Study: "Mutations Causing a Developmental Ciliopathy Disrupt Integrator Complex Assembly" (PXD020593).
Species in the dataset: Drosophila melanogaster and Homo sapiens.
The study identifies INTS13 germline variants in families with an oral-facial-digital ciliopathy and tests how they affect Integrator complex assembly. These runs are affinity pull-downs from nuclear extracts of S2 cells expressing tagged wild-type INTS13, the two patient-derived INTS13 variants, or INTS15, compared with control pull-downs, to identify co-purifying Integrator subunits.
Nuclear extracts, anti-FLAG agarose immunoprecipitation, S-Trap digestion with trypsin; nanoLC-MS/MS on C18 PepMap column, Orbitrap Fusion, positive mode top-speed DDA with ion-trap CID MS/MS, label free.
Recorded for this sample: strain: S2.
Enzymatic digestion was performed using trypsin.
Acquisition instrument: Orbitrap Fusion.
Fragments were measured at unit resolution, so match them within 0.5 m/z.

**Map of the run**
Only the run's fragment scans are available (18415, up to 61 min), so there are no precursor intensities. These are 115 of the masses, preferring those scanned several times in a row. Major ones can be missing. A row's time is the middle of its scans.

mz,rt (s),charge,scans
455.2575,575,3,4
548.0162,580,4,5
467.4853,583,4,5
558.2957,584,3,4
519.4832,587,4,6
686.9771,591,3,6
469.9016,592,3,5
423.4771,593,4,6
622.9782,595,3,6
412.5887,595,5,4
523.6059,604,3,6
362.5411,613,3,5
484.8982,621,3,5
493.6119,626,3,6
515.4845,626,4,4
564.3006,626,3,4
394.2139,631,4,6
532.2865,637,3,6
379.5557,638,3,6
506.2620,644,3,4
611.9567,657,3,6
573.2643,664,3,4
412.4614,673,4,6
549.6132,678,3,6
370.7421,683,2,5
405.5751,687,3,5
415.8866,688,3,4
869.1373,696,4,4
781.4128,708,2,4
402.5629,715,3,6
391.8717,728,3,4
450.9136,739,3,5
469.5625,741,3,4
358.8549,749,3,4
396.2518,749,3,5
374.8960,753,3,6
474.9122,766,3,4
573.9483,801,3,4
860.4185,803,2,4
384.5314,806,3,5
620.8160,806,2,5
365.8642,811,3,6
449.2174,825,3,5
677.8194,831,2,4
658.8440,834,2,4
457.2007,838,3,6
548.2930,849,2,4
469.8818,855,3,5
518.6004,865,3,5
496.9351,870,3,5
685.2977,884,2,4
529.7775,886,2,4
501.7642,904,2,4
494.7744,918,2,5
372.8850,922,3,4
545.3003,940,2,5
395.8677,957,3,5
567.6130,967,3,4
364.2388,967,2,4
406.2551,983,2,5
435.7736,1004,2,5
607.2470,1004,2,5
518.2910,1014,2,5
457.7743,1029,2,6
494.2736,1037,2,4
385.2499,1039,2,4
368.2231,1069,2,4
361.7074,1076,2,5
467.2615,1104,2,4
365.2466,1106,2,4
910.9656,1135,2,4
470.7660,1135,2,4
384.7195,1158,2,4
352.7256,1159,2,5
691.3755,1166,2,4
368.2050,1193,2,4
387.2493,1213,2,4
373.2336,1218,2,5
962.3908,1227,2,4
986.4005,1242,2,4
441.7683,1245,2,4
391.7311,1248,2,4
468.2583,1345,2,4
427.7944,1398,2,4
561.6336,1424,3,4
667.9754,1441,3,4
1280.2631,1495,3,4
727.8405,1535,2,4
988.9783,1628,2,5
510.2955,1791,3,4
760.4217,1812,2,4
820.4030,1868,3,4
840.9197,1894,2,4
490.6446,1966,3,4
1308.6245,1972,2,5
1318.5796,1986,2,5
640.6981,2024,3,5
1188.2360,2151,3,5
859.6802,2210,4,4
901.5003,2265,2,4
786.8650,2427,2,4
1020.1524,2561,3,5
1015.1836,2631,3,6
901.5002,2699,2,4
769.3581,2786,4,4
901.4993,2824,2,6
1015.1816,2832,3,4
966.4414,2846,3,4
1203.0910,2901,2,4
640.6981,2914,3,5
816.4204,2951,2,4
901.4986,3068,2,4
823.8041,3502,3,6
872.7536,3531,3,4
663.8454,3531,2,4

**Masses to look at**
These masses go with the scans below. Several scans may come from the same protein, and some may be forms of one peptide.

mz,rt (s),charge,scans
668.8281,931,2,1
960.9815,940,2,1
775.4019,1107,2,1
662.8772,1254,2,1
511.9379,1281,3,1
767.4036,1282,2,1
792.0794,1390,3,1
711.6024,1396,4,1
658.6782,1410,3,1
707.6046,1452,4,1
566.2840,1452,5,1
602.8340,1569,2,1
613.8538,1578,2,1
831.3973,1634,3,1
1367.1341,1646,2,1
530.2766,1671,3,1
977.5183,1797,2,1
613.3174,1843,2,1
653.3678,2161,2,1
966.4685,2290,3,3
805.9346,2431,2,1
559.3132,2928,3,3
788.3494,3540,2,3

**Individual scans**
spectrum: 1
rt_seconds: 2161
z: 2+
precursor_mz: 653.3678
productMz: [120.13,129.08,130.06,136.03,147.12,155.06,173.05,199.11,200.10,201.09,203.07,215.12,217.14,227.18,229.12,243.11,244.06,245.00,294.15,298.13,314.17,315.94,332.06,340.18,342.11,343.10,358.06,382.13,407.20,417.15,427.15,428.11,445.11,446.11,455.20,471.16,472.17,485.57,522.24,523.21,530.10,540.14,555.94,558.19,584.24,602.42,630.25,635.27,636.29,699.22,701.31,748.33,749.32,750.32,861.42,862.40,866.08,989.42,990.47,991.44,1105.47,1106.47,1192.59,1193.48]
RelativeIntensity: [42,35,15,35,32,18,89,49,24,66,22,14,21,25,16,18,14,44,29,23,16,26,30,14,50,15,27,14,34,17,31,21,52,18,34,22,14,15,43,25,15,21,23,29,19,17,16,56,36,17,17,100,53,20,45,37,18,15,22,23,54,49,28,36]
Rank 1: LSDEILLDIFK (99%)
Source protein: S-phase kinase-associated protein 2 (CG9772-RB, D3DMH0)
Fragment ions:
ion	m/z
imm(F)	120.13
y1-18	129.08
y1	147.12
a2	173.05
b2	201.09
y2	294.15
b3-18	298.13
b3	315.94
y3	407.20
a4	417.15
b4-18	427.15
b4	445.11
b4+i	446.11
y4	522.24
b5-18	540.14
b5	558.19
y5	635.27
y6	748.33
y6+i	749.32
y7	861.42
y8	990.47
y9	1105.47
y10	1192.59

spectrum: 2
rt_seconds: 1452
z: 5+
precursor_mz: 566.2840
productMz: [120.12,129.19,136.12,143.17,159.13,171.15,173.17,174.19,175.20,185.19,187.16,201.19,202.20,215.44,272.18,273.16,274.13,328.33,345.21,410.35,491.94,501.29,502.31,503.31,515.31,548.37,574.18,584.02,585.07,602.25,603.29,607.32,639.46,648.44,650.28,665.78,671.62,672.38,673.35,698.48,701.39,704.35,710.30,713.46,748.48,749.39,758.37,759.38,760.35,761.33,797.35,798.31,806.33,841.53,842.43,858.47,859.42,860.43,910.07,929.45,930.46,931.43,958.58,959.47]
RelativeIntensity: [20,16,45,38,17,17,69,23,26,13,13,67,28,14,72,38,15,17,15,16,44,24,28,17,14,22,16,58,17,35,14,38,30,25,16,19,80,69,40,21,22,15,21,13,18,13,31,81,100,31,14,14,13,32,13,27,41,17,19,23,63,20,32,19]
Rank 1: GRPFGSVNPPHADSLEALYMEEVRR (99%)
Source protein: RE17389p (Dmel\CG7239, Q9VMM3)
Fragment ions:
ion	m/z
imm(F)	120.12
imm(Y)	136.12
y1	175.20
y6^2	410.35
y7^2	491.94
b5	515.31
y8^2	548.37
y9^2	584.02
b6	602.25
b6+i	603.29
y15^3	607.32
y16^3	639.46
y10^2	648.44
b7	701.39
b14^2	710.30
y12^2	748.48
b8-17	798.31
y13^2	806.33
y14^2	841.53
y15^2	910.07
y16^2	958.58

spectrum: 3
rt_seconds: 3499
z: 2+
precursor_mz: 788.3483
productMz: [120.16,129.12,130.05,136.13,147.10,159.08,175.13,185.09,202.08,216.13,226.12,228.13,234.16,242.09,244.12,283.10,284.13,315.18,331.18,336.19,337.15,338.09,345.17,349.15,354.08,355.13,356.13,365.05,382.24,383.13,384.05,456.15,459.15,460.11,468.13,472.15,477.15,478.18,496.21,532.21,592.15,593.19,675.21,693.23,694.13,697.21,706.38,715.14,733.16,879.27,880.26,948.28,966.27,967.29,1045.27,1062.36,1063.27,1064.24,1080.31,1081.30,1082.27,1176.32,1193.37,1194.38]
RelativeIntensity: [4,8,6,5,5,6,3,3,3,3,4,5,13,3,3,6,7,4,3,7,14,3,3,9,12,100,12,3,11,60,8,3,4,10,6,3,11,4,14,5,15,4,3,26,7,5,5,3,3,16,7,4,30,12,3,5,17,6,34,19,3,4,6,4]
Rank 1: unknown

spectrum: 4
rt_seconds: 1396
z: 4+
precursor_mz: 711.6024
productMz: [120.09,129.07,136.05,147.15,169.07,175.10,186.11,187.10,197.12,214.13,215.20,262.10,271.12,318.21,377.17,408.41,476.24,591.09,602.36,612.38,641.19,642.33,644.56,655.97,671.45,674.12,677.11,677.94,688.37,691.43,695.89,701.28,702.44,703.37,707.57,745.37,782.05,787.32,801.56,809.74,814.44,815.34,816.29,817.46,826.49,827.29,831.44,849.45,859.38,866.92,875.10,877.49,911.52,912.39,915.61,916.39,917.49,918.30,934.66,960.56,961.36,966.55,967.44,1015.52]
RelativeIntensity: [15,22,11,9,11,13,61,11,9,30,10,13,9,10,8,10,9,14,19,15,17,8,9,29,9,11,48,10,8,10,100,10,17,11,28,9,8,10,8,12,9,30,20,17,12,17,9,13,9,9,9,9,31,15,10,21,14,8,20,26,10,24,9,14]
Compared with scan 2, the neutral mass is about 16.00 Da heavier. The peaks in common include that scan's b6, b7 and y1. Shifted by that mass, divided by the ion's charge: that scan's y14^2 to 849.45, y16^2 to 966.55.
Rank 1: GRPFGSVNPPHADSLEALYM[Oxidation]EEVRR (99%)
Source protein: RE17389p (Dmel\CG7239, Q9VMM3)
Fragment ions:
ion	m/z
imm(F)	120.09
imm(Y)	136.05
y1	175.10
a2	186.11
b2-17	197.12
b2	214.13
b8^2	408.41
b6	602.36
y17^3	677.11
y5	688.37
b7	701.28
b8	815.34
b8+i	816.29
b16^2	831.44
y14^2	849.45
b17^2	866.92
y16^2	966.55

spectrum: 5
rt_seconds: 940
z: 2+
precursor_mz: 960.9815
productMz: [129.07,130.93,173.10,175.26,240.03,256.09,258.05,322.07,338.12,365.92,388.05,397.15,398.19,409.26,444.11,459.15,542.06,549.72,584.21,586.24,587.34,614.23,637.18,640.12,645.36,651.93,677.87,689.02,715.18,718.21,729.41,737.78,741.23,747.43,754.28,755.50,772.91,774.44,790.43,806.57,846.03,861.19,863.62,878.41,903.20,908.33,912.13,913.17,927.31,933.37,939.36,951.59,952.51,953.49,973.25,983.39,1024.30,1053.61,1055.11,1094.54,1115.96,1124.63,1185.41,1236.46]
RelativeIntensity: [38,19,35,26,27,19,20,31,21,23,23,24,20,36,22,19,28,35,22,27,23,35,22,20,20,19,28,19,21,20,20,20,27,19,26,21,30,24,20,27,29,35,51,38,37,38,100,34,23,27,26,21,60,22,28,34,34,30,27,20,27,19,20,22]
Rank 1: unassigned

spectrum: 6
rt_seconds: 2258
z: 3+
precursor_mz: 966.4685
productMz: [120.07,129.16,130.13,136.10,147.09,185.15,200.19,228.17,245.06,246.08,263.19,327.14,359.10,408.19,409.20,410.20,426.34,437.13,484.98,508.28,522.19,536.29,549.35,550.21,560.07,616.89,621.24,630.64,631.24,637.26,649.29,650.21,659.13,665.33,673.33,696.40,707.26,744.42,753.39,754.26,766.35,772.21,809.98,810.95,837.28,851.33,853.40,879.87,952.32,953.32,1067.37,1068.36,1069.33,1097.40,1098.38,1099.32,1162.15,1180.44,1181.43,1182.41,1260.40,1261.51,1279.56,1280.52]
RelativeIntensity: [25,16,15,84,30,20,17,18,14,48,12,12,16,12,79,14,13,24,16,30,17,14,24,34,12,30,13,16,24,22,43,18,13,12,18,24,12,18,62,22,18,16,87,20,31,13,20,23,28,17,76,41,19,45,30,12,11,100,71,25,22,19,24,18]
Rank 1: IEGHIVGFDEYMNLVLDDAEEVYVK (99%)
Source protein: Probable small nuclear ribonucleoprotein E (SmE, Q9VLV5)
Fragment ions:
ion	m/z
imm(F)	120.07
imm(Y)	136.10
y1	147.09
y2-18	228.17
y2	246.08
y3	409.20
y3+i	410.20
b4	437.13
y4	508.28
a5	522.19
b10^2	549.35
b5	550.21
b11^2	630.64
y5	637.26
b6	649.29
b6+i	650.21
b12^2	696.40
b13-18^2	744.42
b13^2	753.39
y6	766.35
b14^2	809.98
y7	837.28
b8	853.40
y8	952.32
y8+i	953.32
y9	1067.37
y9+i	1068.36
b10	1097.40
b10+i	1098.38
y10	1180.44
y10+i	1181.43
b11	1260.40
y11	1279.56
y11+i	1280.52

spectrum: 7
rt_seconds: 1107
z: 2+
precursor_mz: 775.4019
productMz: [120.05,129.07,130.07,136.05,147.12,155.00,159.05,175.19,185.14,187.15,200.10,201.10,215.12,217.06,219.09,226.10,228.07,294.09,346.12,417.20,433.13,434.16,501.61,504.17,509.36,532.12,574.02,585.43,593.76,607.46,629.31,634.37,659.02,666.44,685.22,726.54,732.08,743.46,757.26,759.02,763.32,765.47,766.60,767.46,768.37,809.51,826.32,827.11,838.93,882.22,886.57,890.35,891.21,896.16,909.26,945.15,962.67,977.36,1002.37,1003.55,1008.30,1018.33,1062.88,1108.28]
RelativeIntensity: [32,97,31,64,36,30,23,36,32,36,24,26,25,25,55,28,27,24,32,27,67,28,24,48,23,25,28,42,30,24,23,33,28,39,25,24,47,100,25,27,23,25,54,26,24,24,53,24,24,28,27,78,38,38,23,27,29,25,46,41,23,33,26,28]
Rank 1: FAVDVKPEEIQM[Oxidation]K (98%)
Source protein: RE17389p (Dmel\CG7239, Q9VMM3)
Fragment ions:
ion	m/z
y1-18	129.07
y1	147.12
b2-18	201.10
b2	219.09
y2	294.09
b4	433.13
a5	504.17
b5	532.12
y11^2	666.44
b7	757.26
precursor-18^2	766.60
y7	890.35
y7+i	891.21
y8	1018.33

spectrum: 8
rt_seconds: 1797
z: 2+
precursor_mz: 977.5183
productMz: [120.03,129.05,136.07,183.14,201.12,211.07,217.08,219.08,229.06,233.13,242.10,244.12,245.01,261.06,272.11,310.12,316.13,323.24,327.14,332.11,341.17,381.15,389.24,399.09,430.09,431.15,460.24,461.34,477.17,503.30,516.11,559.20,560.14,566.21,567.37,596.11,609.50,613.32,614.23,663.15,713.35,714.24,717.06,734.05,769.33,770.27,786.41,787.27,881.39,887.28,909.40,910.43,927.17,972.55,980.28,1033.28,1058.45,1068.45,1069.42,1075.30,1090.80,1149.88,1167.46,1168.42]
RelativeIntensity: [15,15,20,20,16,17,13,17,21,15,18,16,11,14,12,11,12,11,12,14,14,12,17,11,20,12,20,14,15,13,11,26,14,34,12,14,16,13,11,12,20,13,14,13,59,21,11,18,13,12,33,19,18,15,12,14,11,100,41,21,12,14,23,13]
Rank 1: AFLQVVEVPSDPIEGTPR (99%)
Source protein: Lariat debranching enzyme (ldbr, Q9VSD7)
Fragment ions:
ion	m/z
imm(F)	120.03
b2-18	201.12
b2	219.08
y2	272.11
b3	332.11
y4	430.09
b4	460.24
y5 or b5	559.20
y7	769.33
b7	787.27
y10	1068.45
y10+i	1069.42
y11 or b11-18	1167.46

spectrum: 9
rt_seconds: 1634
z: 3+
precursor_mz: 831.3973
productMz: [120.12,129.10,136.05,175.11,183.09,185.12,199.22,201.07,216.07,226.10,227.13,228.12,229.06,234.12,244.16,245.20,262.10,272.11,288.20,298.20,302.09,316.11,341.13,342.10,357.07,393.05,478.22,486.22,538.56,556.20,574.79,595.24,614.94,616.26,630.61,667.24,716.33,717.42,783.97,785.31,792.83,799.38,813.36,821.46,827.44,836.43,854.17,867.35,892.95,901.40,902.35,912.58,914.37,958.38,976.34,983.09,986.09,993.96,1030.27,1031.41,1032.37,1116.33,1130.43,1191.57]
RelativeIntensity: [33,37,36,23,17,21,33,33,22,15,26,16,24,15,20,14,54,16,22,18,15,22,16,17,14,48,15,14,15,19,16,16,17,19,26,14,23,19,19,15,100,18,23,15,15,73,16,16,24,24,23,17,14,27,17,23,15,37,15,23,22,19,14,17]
Rank 1: TC[Carbamidomethyl]MIAMISPGLSSC[Carbamidomethyl]EHTLNTLR (99%)
Source protein: Kinesin-like protein Klp10A (Klp10A, Q960Z0)
Fragment ions:
ion	m/z
y1	175.11
a2	234.12
b2	262.10
y2	288.20
b3	393.05
y4-17	486.22
y5 or y10^2	616.26
y12^2	716.33
y6	717.42
y14^2	792.83
b7	821.46
y15^2	836.43
y16^2	892.95
y17^2	958.38
y18^2	993.96
y20^2	1116.33

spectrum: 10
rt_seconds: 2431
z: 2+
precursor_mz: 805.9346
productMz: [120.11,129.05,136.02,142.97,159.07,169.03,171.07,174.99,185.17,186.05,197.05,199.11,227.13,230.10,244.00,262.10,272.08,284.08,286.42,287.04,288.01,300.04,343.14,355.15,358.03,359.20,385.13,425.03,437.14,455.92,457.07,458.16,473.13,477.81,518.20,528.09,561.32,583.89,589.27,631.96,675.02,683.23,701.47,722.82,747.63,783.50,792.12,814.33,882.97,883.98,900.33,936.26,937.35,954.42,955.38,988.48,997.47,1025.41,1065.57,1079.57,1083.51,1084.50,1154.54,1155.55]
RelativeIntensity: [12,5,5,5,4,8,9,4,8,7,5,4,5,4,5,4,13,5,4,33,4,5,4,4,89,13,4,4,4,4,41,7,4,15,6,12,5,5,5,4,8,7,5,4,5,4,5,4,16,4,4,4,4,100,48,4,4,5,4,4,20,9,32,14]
Rank 1: [Acetyl]-MIAVAEPPLEFVPR (99%)
Source protein: Shattered (shtd, Q9VXV3)
Fragment ions:
ion	m/z
imm(F)	120.11
y1	174.99
y2	272.08
b2	287.04
b3	358.03
b3+i	359.20
b4	457.07
b4+i	458.16
y8^2	477.81
y4	518.20
b5	528.09
y8	954.42
y8+i	955.38
y9	1083.51
y9+i	1084.50
y10	1154.54
y10+i	1155.55

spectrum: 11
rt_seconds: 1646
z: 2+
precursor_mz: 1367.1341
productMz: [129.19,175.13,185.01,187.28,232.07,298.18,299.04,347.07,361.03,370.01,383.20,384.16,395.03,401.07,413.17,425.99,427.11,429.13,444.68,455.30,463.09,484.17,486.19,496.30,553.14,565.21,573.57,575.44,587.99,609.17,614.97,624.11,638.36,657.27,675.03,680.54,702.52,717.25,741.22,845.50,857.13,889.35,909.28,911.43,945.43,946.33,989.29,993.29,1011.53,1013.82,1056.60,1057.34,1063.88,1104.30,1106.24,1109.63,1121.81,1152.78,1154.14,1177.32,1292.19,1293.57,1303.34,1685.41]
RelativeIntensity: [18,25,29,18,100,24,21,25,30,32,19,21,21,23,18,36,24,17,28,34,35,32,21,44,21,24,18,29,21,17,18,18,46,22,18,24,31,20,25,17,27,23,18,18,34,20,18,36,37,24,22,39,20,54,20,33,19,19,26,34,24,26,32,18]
Rank 1: LALNAGGSGSGAEQDLGMC[Carbamidomethyl]GGQELLDGR (90%)
Source protein: RE17389p (Dmel\CG7239, Q9VMM3)
Fragment ions:
ion	m/z
y1	175.13
b2	185.01
y2	232.07
b3	298.18
y3	347.07
a4	384.16
b4-17	395.03
a5	455.30
b9	741.22
y16^2	889.35
y10	1104.30

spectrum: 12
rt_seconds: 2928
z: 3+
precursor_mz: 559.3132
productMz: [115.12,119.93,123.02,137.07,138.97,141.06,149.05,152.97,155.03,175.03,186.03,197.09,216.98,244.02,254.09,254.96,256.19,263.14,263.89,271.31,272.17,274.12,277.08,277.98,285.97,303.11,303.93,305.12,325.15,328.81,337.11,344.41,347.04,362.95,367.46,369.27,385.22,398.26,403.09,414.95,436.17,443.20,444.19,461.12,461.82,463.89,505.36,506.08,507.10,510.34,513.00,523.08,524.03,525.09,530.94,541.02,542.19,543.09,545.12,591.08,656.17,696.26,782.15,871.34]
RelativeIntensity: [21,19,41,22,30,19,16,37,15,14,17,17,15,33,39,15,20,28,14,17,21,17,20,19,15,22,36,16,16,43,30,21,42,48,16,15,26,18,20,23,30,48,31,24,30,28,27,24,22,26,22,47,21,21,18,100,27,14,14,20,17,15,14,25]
Rank 1: none found

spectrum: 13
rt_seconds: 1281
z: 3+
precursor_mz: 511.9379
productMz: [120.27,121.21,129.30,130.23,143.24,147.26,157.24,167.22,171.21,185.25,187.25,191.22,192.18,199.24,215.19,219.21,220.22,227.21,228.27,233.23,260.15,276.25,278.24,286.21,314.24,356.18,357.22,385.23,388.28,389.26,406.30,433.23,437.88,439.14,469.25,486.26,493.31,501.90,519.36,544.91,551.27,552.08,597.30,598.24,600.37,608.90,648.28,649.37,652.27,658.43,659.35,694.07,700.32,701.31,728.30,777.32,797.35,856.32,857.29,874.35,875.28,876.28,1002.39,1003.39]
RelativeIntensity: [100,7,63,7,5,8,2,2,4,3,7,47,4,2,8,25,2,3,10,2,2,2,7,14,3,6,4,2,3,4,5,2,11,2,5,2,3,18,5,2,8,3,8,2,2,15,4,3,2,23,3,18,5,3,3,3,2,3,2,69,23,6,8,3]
Compared with scan 7, the neutral mass is about 16.00 Da lighter. The peaks in common include that scan's b2, b4 and y1. Shifted by that mass, divided by the ion's charge: that scan's y2 to 278.24, y7 to 874.35, y11^2 to 658.43.
Rank 1: FAVDVKPEEIQMK (99%)
Source protein: RE17389p (Dmel\CG7239, Q9VMM3)
Fragment ions:
ion	m/z
imm(F)	120.27
y1-18	129.30
y1	147.26
a2	191.22
b2	219.21
y2	278.24
y3-18	388.28
y3	406.30
b4	433.23
y7^2	437.88
y8^2	501.90
y4	519.36
y10^2	608.90
y5	648.28
y11^2	658.43
y12^2	694.07
y6	777.32
y7	874.35
y7+i	875.28

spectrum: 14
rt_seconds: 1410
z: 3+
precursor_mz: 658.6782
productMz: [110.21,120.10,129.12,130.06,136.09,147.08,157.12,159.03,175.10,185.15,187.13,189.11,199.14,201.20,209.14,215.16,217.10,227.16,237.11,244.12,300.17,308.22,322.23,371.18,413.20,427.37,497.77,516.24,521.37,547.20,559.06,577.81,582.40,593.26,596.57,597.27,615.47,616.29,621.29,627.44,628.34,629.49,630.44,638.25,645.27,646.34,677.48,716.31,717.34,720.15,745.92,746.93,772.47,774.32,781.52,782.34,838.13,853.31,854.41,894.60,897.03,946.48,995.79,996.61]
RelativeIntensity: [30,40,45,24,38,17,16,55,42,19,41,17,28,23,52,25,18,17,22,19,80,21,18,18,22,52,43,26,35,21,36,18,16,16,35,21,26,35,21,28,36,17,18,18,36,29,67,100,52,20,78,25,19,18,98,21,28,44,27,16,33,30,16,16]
Rank 1: ADLIAHVTNWHAEVLER (99%)
Source protein: WW domain-containing adapter protein with coiled-coil homolog (wcy, Q9VX88)
Fragment ions:
ion	m/z
imm(H)	110.21
y1-18	157.12
imm(W)	159.03
y1	175.10
b2	187.13
y3^2	209.14
b3	300.17
b4	413.20
y7^2	427.37
y12^3	497.77
y4	516.24
y13^3	521.37
y14^3	559.06
a6	593.26
b6	621.29
y5	645.27
y11^2	677.48
y6	716.31
y6+i	717.34
y12^2	745.92
y13-18^2	772.47
y13^2	781.52
y14^2	838.13
y7	853.31
y7+i	854.41
y15^2	894.60

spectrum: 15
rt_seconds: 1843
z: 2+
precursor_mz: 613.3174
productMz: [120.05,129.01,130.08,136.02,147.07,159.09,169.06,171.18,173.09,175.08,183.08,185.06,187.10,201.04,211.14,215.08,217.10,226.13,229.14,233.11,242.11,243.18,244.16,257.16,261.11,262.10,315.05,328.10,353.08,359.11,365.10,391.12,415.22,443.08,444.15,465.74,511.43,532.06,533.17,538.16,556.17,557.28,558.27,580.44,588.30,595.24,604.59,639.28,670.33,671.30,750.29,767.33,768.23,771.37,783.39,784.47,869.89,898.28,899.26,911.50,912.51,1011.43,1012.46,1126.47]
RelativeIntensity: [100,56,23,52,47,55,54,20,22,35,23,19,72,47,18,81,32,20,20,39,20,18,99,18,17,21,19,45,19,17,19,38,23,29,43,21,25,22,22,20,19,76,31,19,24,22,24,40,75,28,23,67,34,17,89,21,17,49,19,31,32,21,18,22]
Rank 1: VDLMQTFFPK (99%)
Source protein: RE17389p (Dmel\CG7239, Q9VMM3)
Fragment ions:
ion	m/z
imm(F)	120.05
y1-18	129.01
y1	147.07
a2	187.10
b2	215.08
y2-18	226.13
y2	244.16
b3	328.10
y3	391.12
y4	538.16
precursor-18^2	604.59
y5	639.28
y6-17	750.29
y6	767.33
y6+i	768.23
y7	898.28
y7+i	899.26
y8	1011.43
y9	1126.47

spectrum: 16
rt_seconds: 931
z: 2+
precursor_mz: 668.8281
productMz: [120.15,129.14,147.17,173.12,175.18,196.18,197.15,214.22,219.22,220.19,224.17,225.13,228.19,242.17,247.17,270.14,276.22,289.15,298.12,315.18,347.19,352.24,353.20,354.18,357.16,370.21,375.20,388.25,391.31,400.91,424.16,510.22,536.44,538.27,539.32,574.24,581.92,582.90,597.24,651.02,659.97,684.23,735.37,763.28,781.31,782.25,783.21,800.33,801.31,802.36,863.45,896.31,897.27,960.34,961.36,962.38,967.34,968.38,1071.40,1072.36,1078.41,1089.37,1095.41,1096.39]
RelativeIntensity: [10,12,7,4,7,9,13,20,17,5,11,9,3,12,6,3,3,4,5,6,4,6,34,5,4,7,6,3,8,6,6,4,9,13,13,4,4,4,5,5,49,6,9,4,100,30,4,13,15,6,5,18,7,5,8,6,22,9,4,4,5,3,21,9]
Rank 1: QLQADPSSYATR (99%)
Source protein: RE17389p (Dmel\CG7239, Q9VMM3)
Fragment ions:
ion	m/z
y1	175.18
a2	214.22
b2-18	224.17
b2	242.17
y2	276.22
y3	347.19
b3-18	352.24
b3-17	353.20
b3-17+i	354.18
b3	370.21
y7^2	391.31
b4-17	424.16
y4	510.22
b5-18	538.27
y10-18^2 or b5-17	539.32
y5	597.24
precursor-18^2	659.97
y6	684.23
y7-18	763.28
y7	781.31
y7+i	782.25
y8	896.31
y8+i	897.27
y9	967.34
y9+i	968.38
y10-17	1078.41
y10	1095.41
y10+i	1096.39

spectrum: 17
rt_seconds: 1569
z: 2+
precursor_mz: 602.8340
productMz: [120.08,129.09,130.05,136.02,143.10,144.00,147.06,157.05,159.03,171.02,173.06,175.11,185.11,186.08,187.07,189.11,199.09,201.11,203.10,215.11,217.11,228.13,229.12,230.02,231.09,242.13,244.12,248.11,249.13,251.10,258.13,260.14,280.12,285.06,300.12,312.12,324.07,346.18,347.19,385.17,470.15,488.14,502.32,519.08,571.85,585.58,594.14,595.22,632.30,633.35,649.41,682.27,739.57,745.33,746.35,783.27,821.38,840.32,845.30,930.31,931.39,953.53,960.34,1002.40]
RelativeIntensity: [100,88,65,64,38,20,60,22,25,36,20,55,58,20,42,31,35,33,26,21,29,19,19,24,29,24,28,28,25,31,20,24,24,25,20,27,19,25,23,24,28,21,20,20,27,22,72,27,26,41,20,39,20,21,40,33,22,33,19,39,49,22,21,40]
Rank 1: TTAGELIQLMK (98%)
Source protein: Smr domain-containing protein (Dmel\CG7139, Q9XZ11)
Fragment ions:
ion	m/z
y1-18	129.09
y1	147.06
a2	175.11
b2-18	185.11
b2	203.10
y4	519.08
precursor-18^2	594.14
y5	632.30
y6	745.33
y8	931.39
y9	1002.40

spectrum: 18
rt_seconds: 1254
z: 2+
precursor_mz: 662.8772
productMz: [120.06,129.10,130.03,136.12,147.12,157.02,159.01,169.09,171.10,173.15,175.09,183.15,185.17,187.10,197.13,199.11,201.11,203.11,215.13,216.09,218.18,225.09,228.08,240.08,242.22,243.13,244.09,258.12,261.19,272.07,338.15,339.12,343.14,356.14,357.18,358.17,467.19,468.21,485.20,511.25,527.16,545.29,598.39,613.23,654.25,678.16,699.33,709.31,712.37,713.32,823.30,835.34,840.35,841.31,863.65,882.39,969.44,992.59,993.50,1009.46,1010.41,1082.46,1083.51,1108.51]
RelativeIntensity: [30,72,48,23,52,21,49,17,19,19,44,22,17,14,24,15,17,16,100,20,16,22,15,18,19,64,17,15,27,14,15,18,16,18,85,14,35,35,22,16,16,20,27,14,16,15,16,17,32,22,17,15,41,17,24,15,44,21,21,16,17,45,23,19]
Rank 1: EILEQNIQPIK (99%)
Source protein: DNA ligase (DNAlig3, Q9VG84)
Fragment ions:
ion	m/z
y1-18	129.10
y1	147.12
a2	215.13
b2-18	225.09
y2-18	242.22
b2	243.13
b3-18	338.15
y3-18 or b3-17	339.12
b3	356.14
y3	357.18
y3+i	358.17
b4-18 or y4-18	467.19
b4 or y4	485.20
y5 or y10^2	598.39
b5	613.23
a6	699.33
b6-18	709.31
y6	712.37
y7 or b7	840.35
y8	969.44
y9	1082.46
y9+i	1083.51

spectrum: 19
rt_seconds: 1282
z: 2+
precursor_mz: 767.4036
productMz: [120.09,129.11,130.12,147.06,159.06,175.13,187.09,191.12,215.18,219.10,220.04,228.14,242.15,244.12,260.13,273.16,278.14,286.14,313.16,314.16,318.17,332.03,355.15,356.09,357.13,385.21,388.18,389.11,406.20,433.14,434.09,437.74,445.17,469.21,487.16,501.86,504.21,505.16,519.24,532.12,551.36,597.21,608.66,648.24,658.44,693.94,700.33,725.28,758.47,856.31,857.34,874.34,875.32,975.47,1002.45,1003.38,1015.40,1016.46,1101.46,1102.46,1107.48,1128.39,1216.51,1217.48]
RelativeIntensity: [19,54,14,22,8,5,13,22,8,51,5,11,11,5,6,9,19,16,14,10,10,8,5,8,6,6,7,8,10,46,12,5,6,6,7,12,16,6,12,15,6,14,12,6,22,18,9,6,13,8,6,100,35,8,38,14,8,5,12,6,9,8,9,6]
The same neutral mass as scan 13, at another charge and at about the same time. Recurring here: scan 13's y4, y5, y7, y7^2, y8^2, y10^2, y11^2 and y12^2.
Rank 1: FAVDVKPEEIQMK (99%)
Source protein: RE17389p (Dmel\CG7239, Q9VMM3)
Fragment ions:
ion	m/z
y1-18	129.11
y1	147.06
a2	191.12
b2	219.10
y2-18	260.13
y2	278.14
b3	318.17
y3-18	388.18
y3-17 or y6^2	389.11
y3	406.20
b4	433.14
b4+i	434.09
y7^2	437.74
y8^2	501.86
a5	504.21
y4	519.24
b5	532.12
y9^2	551.36
y10^2	608.66
y5	648.24
y11^2	658.44
y12^2	693.94
precursor-18^2	758.47
y7-18	856.31
y7	874.34
y7+i	875.32
y8	1002.45
y8+i	1003.38
b9	1015.40
b9+i	1016.46
y9	1101.46
y9+i	1102.46
b10	1128.39
y10	1216.51
y10+i	1217.48

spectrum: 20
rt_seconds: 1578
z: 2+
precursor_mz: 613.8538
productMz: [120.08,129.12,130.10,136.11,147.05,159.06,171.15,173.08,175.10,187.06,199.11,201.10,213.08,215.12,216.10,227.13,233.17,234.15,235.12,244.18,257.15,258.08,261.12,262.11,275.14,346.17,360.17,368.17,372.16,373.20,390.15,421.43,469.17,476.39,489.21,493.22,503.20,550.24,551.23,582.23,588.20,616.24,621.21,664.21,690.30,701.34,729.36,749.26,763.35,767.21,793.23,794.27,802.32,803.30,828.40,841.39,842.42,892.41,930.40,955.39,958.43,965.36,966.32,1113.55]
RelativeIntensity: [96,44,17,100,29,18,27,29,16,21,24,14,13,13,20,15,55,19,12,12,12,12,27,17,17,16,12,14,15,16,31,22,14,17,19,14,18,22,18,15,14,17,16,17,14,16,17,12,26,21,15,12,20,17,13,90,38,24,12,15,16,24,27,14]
Rank 1: LGSQPLEELLK (90%)
Source protein: Lariat debranching enzyme (ldbr, Q9VSD7)
Fragment ions:
ion	m/z
y1-18	129.12
y1	147.05
b2	171.15
b3	258.08
b4-18	368.17
y3	373.20
y7^2	421.43
y7	841.39
y7+i	842.42
y10	1113.55

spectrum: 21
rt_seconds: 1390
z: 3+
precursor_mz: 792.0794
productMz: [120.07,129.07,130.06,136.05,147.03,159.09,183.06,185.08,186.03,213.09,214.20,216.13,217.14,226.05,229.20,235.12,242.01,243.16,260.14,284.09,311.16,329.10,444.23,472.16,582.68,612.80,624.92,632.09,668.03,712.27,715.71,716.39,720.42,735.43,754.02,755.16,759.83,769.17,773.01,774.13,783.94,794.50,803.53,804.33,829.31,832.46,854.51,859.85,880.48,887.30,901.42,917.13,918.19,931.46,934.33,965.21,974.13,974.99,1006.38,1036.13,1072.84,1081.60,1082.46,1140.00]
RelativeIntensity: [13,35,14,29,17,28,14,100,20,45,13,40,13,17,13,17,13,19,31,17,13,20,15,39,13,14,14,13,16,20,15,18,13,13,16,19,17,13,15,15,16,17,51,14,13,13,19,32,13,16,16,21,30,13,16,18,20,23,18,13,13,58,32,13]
Rank 1: VISQLDLPHSQQQALDEPDLK (99%)
Source protein: Exocyst complex component 1 (Sec3, Q9VVG4)
Fragment ions:
ion	m/z
y1-18	129.07
y1	147.03
a2	185.08
b2	213.09
y2-17	243.16
y2	260.14
y4	472.16
y6	716.39
y13^2	755.16
y14^2	803.53
y7	829.31
y15^2	859.85
b16^2	887.30
y17^2	974.13
y19^2	1081.60

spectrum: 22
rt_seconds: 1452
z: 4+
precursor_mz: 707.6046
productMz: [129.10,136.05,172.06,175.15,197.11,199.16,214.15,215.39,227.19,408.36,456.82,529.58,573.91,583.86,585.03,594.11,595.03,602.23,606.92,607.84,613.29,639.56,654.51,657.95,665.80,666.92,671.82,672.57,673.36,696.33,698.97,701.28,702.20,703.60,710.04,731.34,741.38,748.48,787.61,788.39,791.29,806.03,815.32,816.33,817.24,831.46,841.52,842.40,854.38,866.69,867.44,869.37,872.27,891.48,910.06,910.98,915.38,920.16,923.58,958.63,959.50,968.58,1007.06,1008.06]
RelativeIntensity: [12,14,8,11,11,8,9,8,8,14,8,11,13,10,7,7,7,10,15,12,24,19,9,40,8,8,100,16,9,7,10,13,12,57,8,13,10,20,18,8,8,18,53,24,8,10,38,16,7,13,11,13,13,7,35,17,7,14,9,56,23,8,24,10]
The same neutral mass as scan 2, in a different charge state and at about the same time. Shared peaks include that scan's b7, y1, y9^2, y12^2, y13^2, y14^2, y15^2 and y16^2.
Rank 1: GRPFGSVNPPHADSLEALYMEEVRR (99%)
Source protein: RE17389p (Dmel\CG7239, Q9VMM3)
Fragment ions:
ion	m/z
imm(Y)	136.05
y1	175.15
b2-17	197.11
b2	214.15
b8^2	408.36
b9^2	456.82
b11^2	573.91
y9^2	583.86
b6	602.23
b13-18^2	657.95
b13^2	666.92
y17^3	671.82
b7	701.28
y12^2	748.48
y13^2	806.03
b8	815.32
b8+i	816.33
b16^2	831.46
y14^2	841.52
y23^3	872.27
y15^2	910.06
b18^2	923.58
y16^2	958.63
y17^2	1007.06

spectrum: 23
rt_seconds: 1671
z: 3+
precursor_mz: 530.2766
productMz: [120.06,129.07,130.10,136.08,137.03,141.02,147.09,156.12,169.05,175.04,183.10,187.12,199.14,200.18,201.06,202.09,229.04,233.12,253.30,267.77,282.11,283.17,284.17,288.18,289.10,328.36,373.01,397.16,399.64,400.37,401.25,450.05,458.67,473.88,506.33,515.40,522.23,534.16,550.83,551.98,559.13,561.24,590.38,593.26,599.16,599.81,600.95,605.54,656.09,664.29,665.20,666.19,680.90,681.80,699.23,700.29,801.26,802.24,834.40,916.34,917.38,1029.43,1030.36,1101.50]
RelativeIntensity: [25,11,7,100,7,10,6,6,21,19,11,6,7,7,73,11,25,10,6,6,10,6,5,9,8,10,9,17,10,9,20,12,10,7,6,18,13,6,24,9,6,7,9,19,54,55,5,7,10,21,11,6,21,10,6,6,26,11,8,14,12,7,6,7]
Rank 1: DLYPALDHAASFIR (99%)
Source protein: LanC-like protein 3 homolog (CG2061, Q9Y0Y7)
Fragment ions:
ion	m/z
imm(F)	120.06
imm(Y)	136.08
y1	175.04
a2	201.06
b2	229.04
y7^3	267.77
y2	288.18
y7^2	401.25
y8^2	458.67
y9-18^2	506.33
y9^2	515.40
y4	522.23
b10^2	534.16
y10^2	550.83
y11-18^2	590.38
y5	593.26
y11^2	599.81
y6	664.29
y6+i	665.20
y12^2	680.90
y7	801.26
y7+i	802.24
y8	916.34
y9	1029.43

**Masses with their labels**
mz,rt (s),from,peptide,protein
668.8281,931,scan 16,QLQADPSSYATR,RE17389p (Q9VMM3)
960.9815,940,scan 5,unknown,-
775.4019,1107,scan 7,FAVDVKPEEIQM[Oxidation]K,RE17389p (Q9VMM3)
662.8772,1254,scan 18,EILEQNIQPIK,DNAlig3
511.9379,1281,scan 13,FAVDVKPEEIQMK,RE17389p (Q9VMM3)
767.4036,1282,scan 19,FAVDVKPEEIQMK,RE17389p (Q9VMM3)
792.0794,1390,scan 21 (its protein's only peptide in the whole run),VISQLDLPHSQQQALDEPDLK,Sec3 (rests on one peptide)
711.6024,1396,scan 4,GRPFGSVNPPHADSLEALYM[Oxidation]EEVRR,RE17389p (Q9VMM3)
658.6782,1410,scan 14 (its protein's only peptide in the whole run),ADLIAHVTNWHAEVLER,wcy (rests on one peptide)
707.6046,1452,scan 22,GRPFGSVNPPHADSLEALYMEEVRR,RE17389p (Q9VMM3)
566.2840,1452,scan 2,GRPFGSVNPPHADSLEALYMEEVRR,RE17389p (Q9VMM3)
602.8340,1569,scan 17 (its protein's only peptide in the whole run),TTAGELIQLMK,Smr domain-containing protein (Q9XZ11) (rests on one peptide)
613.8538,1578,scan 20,LGSQPLEELLK,ldbr
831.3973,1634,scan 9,TC[Carbamidomethyl]MIAMISPGLSSC[Carbamidomethyl]EHTLNTLR,Klp10A
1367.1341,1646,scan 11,LALNAGGSGSGAEQDLGMC[Carbamidomethyl]GGQELLDGR,RE17389p (Q9VMM3)
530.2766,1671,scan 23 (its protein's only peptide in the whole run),DLYPALDHAASFIR,CG2061 (rests on one peptide)
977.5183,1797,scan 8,AFLQVVEVPSDPIEGTPR,ldbr
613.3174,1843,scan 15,VDLMQTFFPK,RE17389p (Q9VMM3)
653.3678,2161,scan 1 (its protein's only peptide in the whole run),LSDEILLDIFK,S-phase kinase-associated protein 2 (D3DMH0) (rests on one peptide)
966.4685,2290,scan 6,IEGHIVGFDEYMNLVLDDAEEVYVK,SmE
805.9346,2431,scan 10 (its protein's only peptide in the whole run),[Acetyl]-MIAVAEPPLEFVPR,shtd (rests on one peptide)
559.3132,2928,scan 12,unknown,-
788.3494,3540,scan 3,unknown,-

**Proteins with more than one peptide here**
- Scans 2, 4, 7, 11, 13, 15, 16, 19 and 22: 5 peptides of RE17389p (Dmel\CG7239, Q9VMM3). These scans cover residues 6-33, 82-94, 108-119, 375-399 and 422-431 of its 459 residues.
- Scans 8 and 20: 2 peptides of Lariat debranching enzyme (ldbr, Q9VSD7). These scans cover residues 205-215 and 294-311 of its 534 residues.